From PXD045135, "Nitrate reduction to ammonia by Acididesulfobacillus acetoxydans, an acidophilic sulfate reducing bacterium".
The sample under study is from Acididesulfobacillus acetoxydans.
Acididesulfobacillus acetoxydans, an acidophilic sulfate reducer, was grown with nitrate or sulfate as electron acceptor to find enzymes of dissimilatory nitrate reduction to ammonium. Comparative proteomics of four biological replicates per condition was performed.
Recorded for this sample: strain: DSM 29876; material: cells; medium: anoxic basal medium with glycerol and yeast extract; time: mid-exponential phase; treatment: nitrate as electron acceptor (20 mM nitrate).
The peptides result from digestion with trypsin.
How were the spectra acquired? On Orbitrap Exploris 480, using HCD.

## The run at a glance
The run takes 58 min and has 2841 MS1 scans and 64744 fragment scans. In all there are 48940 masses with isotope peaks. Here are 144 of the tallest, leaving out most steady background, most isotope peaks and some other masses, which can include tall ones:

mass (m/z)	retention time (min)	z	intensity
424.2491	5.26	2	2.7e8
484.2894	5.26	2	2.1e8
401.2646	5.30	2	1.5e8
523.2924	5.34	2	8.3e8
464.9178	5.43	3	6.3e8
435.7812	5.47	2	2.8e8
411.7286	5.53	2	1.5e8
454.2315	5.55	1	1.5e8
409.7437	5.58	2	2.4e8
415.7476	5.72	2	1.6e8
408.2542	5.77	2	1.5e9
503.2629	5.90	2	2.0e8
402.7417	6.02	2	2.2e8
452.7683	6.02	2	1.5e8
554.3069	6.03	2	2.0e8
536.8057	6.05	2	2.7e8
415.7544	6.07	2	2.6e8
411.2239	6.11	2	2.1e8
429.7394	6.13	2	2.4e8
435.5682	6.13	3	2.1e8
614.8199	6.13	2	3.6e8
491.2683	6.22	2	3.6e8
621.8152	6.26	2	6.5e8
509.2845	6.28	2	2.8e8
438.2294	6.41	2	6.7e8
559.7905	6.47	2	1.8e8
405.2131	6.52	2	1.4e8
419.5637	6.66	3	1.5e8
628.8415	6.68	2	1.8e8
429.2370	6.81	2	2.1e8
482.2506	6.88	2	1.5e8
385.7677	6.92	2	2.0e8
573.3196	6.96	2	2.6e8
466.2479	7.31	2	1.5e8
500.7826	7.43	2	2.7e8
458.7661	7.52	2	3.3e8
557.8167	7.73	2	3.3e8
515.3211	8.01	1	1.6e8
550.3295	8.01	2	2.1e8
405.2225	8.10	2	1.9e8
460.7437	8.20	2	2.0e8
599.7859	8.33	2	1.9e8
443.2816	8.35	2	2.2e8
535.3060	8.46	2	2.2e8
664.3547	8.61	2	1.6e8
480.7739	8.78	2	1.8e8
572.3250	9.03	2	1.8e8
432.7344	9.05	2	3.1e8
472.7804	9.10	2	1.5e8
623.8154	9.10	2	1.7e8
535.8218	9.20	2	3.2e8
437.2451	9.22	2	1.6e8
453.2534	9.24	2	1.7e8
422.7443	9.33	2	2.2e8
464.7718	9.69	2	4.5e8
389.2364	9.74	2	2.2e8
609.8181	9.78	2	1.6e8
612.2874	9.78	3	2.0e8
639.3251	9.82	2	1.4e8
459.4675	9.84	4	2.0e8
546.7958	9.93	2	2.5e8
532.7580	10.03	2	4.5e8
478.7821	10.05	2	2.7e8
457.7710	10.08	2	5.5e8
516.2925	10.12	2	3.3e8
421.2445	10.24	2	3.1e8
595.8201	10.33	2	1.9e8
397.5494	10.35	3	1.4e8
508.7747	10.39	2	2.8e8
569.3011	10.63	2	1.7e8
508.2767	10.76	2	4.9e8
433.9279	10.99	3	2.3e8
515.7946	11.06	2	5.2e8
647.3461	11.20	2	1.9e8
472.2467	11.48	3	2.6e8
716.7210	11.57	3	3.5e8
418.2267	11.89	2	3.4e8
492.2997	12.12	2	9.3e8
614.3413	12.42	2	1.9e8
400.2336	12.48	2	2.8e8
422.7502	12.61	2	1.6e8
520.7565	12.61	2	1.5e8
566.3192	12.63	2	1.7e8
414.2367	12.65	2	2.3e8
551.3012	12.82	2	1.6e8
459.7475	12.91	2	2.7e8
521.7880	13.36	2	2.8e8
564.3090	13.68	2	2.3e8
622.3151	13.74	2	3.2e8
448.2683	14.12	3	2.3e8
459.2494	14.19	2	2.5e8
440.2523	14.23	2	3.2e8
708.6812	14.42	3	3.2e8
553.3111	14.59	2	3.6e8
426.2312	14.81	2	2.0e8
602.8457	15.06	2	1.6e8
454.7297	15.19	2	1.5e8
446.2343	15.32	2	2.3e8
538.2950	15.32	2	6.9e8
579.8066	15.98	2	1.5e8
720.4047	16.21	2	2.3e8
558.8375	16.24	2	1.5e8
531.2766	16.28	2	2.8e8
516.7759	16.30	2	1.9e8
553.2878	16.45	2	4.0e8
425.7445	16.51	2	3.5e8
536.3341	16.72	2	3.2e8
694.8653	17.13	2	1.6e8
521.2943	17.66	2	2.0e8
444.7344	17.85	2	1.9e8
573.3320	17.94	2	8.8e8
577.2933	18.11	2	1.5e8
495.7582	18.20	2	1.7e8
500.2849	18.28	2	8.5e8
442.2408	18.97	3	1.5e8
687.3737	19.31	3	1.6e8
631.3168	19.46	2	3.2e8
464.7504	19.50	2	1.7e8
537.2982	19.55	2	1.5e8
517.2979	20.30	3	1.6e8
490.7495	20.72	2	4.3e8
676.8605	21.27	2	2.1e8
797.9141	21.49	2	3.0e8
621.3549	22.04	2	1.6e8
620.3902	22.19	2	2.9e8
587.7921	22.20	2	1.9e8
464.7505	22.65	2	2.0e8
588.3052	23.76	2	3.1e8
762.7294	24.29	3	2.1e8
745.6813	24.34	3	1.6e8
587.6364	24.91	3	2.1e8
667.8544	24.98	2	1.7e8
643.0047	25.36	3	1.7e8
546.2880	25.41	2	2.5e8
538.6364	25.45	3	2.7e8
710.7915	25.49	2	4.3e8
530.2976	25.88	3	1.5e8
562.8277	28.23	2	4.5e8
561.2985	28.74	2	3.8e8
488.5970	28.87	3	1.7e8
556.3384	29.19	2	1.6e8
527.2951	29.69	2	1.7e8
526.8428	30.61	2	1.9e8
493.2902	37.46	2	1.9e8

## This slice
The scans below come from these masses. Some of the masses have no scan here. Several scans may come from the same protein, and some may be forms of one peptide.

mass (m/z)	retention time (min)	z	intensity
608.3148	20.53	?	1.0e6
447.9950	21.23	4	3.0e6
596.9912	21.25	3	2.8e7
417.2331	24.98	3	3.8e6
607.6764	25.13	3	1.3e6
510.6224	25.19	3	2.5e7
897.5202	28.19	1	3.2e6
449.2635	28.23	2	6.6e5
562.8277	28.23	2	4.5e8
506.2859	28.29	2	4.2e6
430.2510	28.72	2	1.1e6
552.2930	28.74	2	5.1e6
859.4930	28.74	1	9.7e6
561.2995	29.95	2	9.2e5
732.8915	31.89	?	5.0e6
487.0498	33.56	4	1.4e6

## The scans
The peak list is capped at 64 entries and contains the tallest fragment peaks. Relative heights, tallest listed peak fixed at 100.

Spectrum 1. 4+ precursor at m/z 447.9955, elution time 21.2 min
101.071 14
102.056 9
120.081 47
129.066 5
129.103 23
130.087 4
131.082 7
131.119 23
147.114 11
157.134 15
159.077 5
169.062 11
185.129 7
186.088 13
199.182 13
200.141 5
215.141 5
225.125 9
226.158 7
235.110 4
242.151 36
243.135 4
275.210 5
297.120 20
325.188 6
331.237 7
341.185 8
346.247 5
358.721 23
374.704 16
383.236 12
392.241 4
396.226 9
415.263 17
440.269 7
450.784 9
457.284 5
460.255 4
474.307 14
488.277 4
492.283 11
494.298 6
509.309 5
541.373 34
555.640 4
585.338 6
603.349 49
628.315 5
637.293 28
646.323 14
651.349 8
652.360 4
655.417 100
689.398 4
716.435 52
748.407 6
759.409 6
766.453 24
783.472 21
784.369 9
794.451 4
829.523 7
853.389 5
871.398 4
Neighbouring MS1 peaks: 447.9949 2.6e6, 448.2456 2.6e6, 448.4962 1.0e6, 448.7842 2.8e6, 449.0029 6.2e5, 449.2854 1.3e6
Marked peaks: y1 147.11 | y2 275.21 | y3 346.25 | y4 474.31 | y5 603.35 | y6 716.44 | y6²⁺ 358.72 | y7 829.52 | y7²⁺ 415.26 | y8²⁺ 450.78 | y9²⁺ 494.30 | y12²⁺ 689.40 | y13³⁺ 492.28 | y1-H2O 129.10 | y1-NH3 130.09 | y4-NH3 457.28 | y5-H2O 585.34 | b2-H2O 169.06 | b3-H2O 297.12 | b6-H2O 637.29 | b7-H2O 784.37 | b8-H2O 871.40 | a1 102.06 | a2 159.08 | AI-CO internal 157.13 | AI internal 185.13 | GQ internal 186.09 | AK internal 200.14 | IE-CO internal 215.14 | IE-H2O internal 225.13 | PK internal 226.16 | FS internal 235.11 | IE internal 243.14 | PKD internal 341.19 | PKDFSA internal 646.32 | immonium Q 101.07 | immonium F 120.08
Call: EGQPKDFSAIIEQAKK 99%
Likely co-fragmented peptide: LQNPLALK, 2+, precursor 448.78. Ions: b2 242.15 | y3 331.24 | y5 541.37 | y6 655.42 | y7 783.47

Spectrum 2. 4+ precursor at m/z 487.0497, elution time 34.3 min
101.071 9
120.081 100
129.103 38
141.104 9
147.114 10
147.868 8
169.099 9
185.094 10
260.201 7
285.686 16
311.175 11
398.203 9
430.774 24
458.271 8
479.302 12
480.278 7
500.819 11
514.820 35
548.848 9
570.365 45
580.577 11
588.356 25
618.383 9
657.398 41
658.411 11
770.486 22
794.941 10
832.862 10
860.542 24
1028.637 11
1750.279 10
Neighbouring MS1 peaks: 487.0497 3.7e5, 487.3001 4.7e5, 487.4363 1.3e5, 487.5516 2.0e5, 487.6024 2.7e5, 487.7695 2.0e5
Marked peaks: y1 147.11 | y2 260.20 | y5 570.37 | y5²⁺ 285.69 | y6 657.40 | y7 770.49 | b8 860.54 | b8²⁺ 430.77 | b9²⁺ 479.30 | b10 1028.64 | b10²⁺ 514.82 | b11²⁺ 588.36 | y1-H2O 129.10 | PA-CO internal 141.10 | PA internal 169.10 | SP internal 185.09 | PNV internal 311.18 | immonium F 120.08
Call: KIHLGPTLPAFLSPNVLK 90%

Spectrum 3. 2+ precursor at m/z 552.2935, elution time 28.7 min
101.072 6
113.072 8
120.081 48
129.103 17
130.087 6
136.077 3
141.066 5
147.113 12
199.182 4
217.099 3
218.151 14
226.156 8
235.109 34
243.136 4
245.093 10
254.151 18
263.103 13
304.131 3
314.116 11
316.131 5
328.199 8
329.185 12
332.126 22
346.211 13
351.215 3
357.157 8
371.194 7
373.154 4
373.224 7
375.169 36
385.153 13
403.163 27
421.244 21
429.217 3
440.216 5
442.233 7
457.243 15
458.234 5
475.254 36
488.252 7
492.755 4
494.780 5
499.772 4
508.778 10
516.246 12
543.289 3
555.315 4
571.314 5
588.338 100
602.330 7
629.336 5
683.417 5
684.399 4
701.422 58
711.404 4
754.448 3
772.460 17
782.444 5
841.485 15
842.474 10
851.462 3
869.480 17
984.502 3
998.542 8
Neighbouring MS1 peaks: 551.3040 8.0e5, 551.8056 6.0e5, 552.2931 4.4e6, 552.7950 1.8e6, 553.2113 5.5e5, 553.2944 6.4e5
Marked peaks: y1 147.11 | y2 218.15 | y3 346.21 | y4 475.25 | y5 588.34 | y6 701.42 | y6²⁺ 351.22 | y7 772.46 | y8 841.49 | y8²⁺ 421.24 | y9²⁺ 494.78 | b2 263.10 | b3 332.13 | b4 403.16 | b5 516.25 | b6 629.34 | y1-H2O 129.10 | y1-NH3 130.09 | y3-H2O 328.20 | y3-NH3 329.19 | y4-H2O 457.24 | y5-NH3 571.31 | y6-H2O 683.42 | y6-NH3 684.40 | y7-H2O 754.45 | b2-H2O 245.09 | b3-H2O 314.12 | b4-H2O 385.15 | a2 235.11 | a3 304.13 | a4 375.17 | a5 488.25 | parent-H2O²⁺ 543.29 | S[-18.0106]A-CO internal 113.07 | S[-18.0106]A internal 141.07 | FS[-18.0106] internal 217.10 | IE internal 243.14 | S[-18.0106]AI internal 254.15 | IEQ internal 371.19 | IEQA internal 442.23 | immonium Q 101.07 | immonium F 120.08
Call: DFS[-18.0106]AIIEQAK 90%

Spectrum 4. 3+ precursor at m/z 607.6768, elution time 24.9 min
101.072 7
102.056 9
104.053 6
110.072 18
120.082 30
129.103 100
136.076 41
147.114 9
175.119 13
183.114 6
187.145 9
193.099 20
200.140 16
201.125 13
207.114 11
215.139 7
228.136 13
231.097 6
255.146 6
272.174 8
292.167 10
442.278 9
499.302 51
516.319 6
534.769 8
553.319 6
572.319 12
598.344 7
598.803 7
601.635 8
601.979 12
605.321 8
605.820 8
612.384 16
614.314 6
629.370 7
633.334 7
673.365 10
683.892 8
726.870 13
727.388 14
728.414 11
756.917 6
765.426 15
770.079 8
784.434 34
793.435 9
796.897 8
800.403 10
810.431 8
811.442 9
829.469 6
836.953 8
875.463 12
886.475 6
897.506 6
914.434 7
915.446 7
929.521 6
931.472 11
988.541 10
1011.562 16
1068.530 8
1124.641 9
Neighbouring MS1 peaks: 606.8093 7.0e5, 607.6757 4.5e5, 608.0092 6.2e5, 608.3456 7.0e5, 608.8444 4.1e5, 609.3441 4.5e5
Marked peaks: y1 175.12 | y2 272.17 | y4 442.28 | y5 499.30 | y6 612.38 | y8 784.43 | y9 897.51 | y10 1011.56 | y11 1124.64 | y13²⁺ 683.89 | y14²⁺ 765.43 | y15²⁺ 829.47 | y15³⁺ 553.32 | b2 292.17 | b10²⁺ 605.32 | y2-NH3 255.15 | y14-NH3²⁺ 756.92 | b6-NH3 793.44 | IGG internal 228.14 | immonium Y 136.08 | b10²⁺ isotope 605.82
Call: YKYNKLNLGDIGGIPR 99%

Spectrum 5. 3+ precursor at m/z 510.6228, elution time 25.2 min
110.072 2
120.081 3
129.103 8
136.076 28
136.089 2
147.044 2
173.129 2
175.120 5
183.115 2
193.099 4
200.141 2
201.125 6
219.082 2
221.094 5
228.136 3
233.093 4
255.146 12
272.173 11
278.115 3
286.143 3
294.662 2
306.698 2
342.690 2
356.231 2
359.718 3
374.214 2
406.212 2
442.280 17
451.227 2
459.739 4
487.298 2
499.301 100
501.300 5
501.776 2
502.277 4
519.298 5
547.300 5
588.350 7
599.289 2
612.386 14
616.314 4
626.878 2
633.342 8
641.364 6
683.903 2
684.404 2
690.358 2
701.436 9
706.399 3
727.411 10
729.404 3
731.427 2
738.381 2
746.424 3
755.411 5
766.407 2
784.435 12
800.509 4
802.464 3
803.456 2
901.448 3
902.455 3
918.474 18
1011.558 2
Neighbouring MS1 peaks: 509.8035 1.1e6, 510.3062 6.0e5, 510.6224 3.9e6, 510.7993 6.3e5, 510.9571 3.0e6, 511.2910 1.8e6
Compared with scan 4, this peptide measures about 291.16 Da lighter. Shared peaks include scan 4's y1, y2, y4, y5, y6, y8, y10 and y13²⁺. Moved by the same mass, divided by the ion's charge: scan 4's b10²⁺ to 459.74 (b8²⁺ here).
Marked peaks: y1 175.12 | y2 272.17 | y4 442.28 | y5 499.30 | y6 612.39 | y6²⁺ 306.70 | y7 727.41 | y8 784.44 | y10 1011.56 | y12²⁺ 626.88 | y13²⁺ 683.90 | b2 278.12 | b3 406.21 | b4 519.30 | b5 633.34 | b6 746.42 | b8 918.47 | b8²⁺ 459.74 | y2-NH3 255.15 | b5-NH3 616.31 | b6-NH3 729.40 | b8-NH3 901.45 | b8-NH3²⁺ 451.23 | LN-CO internal 200.14 | LN internal 228.14 | LGD internal 286.14 | NKL internal 356.23 | immonium Y 136.08 | y13²⁺ isotope 684.40 | b8-NH3 isotope 902.46
Call: YNKLNLGDIGGIPR 99%

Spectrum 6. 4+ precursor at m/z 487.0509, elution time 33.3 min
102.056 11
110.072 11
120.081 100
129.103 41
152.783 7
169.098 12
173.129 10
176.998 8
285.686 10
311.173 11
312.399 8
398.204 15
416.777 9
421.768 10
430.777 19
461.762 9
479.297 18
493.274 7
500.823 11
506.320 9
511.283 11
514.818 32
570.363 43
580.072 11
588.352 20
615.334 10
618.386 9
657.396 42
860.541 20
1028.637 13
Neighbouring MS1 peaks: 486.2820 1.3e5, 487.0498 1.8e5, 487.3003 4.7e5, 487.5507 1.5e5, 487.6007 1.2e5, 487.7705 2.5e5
Same precursor as scan 2. Shared peaks include scan 2's b8²⁺, b9²⁺, b10, b10²⁺, b11²⁺, y5, y5²⁺ and y6.
Marked peaks: y5 570.36 | y5²⁺ 285.69 | y6 657.40 | b8 860.54 | b8²⁺ 430.78 | b9²⁺ 479.30 | b10 1028.64 | b10²⁺ 514.82 | b11²⁺ 588.35 | y1-H2O 129.10 | b8-H2O²⁺ 421.77 | PA internal 169.10 | PNV internal 311.17 | SPNV internal 398.20 | immonium H 110.07 | immonium F 120.08
Call: KIHLGPTLPAFLSPNVLK 90%

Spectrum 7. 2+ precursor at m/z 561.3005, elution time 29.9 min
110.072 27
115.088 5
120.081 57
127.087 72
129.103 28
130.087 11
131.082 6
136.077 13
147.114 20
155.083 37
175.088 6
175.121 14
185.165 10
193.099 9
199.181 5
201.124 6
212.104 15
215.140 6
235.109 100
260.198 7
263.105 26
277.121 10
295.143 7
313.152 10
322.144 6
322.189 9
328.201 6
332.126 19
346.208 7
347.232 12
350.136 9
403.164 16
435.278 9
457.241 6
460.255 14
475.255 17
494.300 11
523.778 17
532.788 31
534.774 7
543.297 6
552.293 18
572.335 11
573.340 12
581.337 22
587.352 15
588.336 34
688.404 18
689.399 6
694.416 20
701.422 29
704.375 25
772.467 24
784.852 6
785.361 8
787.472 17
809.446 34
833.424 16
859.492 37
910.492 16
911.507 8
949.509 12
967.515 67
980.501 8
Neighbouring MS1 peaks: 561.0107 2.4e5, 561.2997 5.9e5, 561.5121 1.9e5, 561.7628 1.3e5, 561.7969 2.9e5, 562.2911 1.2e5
Against scan 3, the neutral mass is about 18.01 Da heavier. Recurring here: that scan's b2, y1, y3, y4, y5, y6 and y7. Shifted by that mass: scan 3's b3 to 350.14, y8 to 859.49.
Marked peaks: y1 147.11 | y3 346.21 | y4 475.26 | y5 588.34 | y6 701.42 | y7 772.47 | y8 859.49 | b2 263.11 | b3 350.14 | y1-H2O 129.10 | y1-NH3 130.09 | y2-NH3 201.12 | y3-H2O 328.20 | y4-H2O 457.24 | b3-H2O 332.13 | b4-H2O 403.16 | a2 235.11 | a3 322.14 | parent-H2O²⁺ 552.29 | immonium F 120.08
Call: DFSAIIEQAK 99%

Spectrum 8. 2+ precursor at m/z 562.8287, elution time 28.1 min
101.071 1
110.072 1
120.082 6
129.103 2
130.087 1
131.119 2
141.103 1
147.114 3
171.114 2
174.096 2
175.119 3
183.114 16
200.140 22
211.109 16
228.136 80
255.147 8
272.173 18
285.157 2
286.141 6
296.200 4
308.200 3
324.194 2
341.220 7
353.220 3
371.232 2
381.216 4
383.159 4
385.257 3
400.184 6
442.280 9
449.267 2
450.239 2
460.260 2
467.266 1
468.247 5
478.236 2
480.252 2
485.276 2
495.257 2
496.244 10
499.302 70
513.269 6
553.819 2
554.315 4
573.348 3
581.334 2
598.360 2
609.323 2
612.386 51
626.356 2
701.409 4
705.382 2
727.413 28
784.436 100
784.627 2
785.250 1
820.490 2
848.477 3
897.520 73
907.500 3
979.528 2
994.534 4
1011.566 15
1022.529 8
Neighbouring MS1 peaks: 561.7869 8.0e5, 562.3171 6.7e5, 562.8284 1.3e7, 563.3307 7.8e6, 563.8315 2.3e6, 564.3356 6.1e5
Against scan 5, this peptide measures about 405.20 Da lighter. Recurring here: that scan's y1, y2, y4, y5, y6, y7, y8 and y10. Moved by the same mass: that scan's b5 to 228.14 (b2 here), b6 to 341.22 (b3 here), b8 to 513.27 (b5 here).
Marked peaks: y1 175.12 | y2 272.17 | y3 385.26 | y4 442.28 | y5 499.30 | y6 612.39 | y7 727.41 | y8 784.44 | y9 897.52 | y9²⁺ 449.27 | y10 1011.57 | b2 228.14 | b3 341.22 | b5 513.27 | b6 626.36 | y2-NH3 255.15 | y10-NH3 994.53 | b2-NH3 211.11 | b3-NH3 324.19 | b4-NH3 381.22 | b5-H2O 495.26 | b5-NH3 496.24 | b6-NH3 609.32 | a2 200.14 | a5 485.28 | a6 598.36 | parent-H2O²⁺ 553.82 | parent-NH3²⁺ 554.32 | LG internal 171.11 | NLG internal 285.16 | LGD internal 286.14 | NLGD internal 400.18
Call: LNLGDIGGIPR 99%

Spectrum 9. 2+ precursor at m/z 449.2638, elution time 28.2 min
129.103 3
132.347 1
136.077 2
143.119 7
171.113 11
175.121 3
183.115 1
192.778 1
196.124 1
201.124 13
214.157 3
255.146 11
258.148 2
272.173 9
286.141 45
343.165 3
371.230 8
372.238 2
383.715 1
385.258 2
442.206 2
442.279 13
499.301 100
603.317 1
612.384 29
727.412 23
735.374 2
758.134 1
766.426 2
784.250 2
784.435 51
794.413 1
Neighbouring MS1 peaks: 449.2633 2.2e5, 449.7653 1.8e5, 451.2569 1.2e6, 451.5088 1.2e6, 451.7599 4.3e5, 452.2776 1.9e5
Compared with scan 8, this peptide measures about 227.13 Da lighter. The two peak together, so the shorter may have broken off the longer in the ion source. The peaks in common include scan 8's y1, y2, y3, y4, y5, y6, y7 and y8. Shifted by that mass: that scan's b5 to 286.14 (b3 here).
Marked peaks: y1 175.12 | y2 272.17 | y3 385.26 | y4 442.28 | y5 499.30 | y6 612.38 | y7 727.41 | y8 784.44 | b2 171.11 | b3 286.14 | y2-NH3 255.15 | y8-H2O 766.43 | y8-H2O²⁺ 383.72 | a2 143.12 | a3 258.15 | GDIG internal 343.17
Call: LGDIGGIPR 99%

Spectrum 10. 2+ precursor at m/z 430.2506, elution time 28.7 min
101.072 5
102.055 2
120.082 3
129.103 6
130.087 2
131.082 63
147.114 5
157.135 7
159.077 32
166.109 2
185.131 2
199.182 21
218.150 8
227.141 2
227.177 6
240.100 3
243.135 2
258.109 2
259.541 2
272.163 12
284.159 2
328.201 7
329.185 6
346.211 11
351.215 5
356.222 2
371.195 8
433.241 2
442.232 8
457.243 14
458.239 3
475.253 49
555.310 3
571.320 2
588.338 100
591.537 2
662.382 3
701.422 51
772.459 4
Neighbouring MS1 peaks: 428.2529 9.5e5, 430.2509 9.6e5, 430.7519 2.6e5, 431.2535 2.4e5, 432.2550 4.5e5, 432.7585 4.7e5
Against scan 7, the neutral mass is about 262.10 Da lighter. Recurring here: that scan's y1, y3, y4, y5, y6 and y7.
Marked peaks: y1 147.11 | y2 218.15 | y3 346.21 | y4 475.25 | y5 588.34 | y6 701.42 | y6²⁺ 351.22 | y7 772.46 | b2 159.08 | b3 272.16 | y1-H2O 129.10 | y1-NH3 130.09 | y3-H2O 328.20 | y3-NH3 329.19 | y4-H2O 457.24 | a2 131.08 | AI-CO internal 157.14 | AI internal 185.13 | II-CO internal 199.18 | II internal 227.18 | EQ-H2O internal 240.10 | IE internal 243.14 | EQ internal 258.11 | IIE internal 356.22 | IEQ internal 371.20 | IEQA internal 442.23 | immonium Q 101.07 | immonium E 102.06
Call: SAIIEQAK 99%

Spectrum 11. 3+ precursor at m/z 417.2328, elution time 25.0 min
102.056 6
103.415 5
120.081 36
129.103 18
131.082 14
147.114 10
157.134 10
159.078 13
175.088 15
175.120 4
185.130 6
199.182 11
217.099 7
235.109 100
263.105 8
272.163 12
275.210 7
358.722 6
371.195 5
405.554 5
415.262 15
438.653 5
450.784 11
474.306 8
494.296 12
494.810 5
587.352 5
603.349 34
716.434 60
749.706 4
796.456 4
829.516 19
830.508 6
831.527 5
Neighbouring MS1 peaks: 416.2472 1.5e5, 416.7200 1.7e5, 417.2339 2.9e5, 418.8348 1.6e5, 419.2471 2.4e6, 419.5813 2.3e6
Against scan 7, this peptide measures about 128.09 Da heavier. Shared peaks include scan 7's b2 and y1. Moved by the same mass: that scan's y3 to 474.31 (y4 here), y4 to 603.35 (y5 here), y5 to 716.43 (y6 here), y6 to 829.52 (y7 here).
Marked peaks: y1 147.11 | y2 275.21 | y4 474.31 | y5 603.35 | y6 716.43 | y6²⁺ 358.72 | y7 829.52 | y7²⁺ 415.26 | y8²⁺ 450.78 | y9²⁺ 494.30 | b2 263.11 | y1-H2O 129.10 | a2 235.11 | SA-CO internal 131.08 | AI-CO internal 157.13 | SA internal 159.08 | AI internal 185.13 | SAI internal 272.16 | IEQ internal 371.20 | immonium E 102.06 | immonium F 120.08
Call: DFSAIIEQAKK 99%

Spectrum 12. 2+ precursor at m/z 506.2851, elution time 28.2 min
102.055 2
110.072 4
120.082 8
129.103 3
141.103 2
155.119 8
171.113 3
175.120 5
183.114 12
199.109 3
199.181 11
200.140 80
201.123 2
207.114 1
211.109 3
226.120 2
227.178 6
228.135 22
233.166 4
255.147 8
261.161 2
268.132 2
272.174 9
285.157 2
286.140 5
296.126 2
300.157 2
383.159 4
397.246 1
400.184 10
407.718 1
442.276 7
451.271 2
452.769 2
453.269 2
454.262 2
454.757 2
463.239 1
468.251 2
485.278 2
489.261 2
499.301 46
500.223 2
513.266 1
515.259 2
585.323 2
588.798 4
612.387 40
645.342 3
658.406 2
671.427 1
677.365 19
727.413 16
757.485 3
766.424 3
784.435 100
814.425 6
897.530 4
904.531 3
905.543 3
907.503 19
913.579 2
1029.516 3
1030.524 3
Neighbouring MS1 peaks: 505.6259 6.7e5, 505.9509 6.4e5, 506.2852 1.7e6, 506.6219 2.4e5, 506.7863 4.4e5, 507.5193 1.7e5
Against scan 8, the neutral mass is about 113.09 Da lighter. The peaks in common include scan 8's y1, y2, y4, y5, y6, y7 and y8. Shifted by that mass: that scan's b3 to 228.14 (b2 here), b5 to 400.18 (b4 here), b6 to 513.27 (b5 here).
Marked peaks: y1 175.12 | y2 272.17 | y4 442.28 | y5 499.30 | y6 612.39 | y7 727.41 | y8 784.44 | b2 228.14 | b3 285.16 | b4 400.18 | b5 513.27 | y2-NH3 255.15 | y8-H2O 766.42 | b2-NH3 211.11 | b3-NH3 268.13 | b4-NH3 383.16 | a2 200.14 | a5 485.28 | LG internal 171.11 | LGD internal 286.14
Call: NLGDIGGIPR 99%

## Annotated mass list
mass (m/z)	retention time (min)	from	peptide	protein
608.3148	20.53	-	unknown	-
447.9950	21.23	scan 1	EGQPKDFSAIIEQAKK	hcp
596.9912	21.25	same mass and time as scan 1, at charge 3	EGQPKDFSAIIEQAKK	hcp
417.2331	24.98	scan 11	DFSAIIEQAKK	hcp
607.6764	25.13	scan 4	YKYNKLNLGDIGGIPR	hcp
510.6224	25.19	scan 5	YNKLNLGDIGGIPR	hcp
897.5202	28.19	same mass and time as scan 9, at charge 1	LGDIGGIPR	hcp
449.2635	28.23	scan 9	LGDIGGIPR	hcp
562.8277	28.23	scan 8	LNLGDIGGIPR	hcp
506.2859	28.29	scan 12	NLGDIGGIPR	hcp
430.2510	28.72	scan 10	SAIIEQAK	hcp
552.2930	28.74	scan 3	DFS[-18.0106]AIIEQAK	hcp
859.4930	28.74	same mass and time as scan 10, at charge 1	SAIIEQAK	hcp
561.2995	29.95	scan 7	DFSAIIEQAK	hcp
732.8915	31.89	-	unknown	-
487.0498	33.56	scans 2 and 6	KIHLGPTLPAFLSPNVLK	hcp

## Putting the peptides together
- Scans 1, 2, 3, 4, 5, 6, 7, 8, 9, 10, 11 and 12: 10 peptides of Hydroxylamine reductase (hcp, A0A8S0W699). These scans cover residues 342-357, 434-449 and 508-525 of its 549 residues.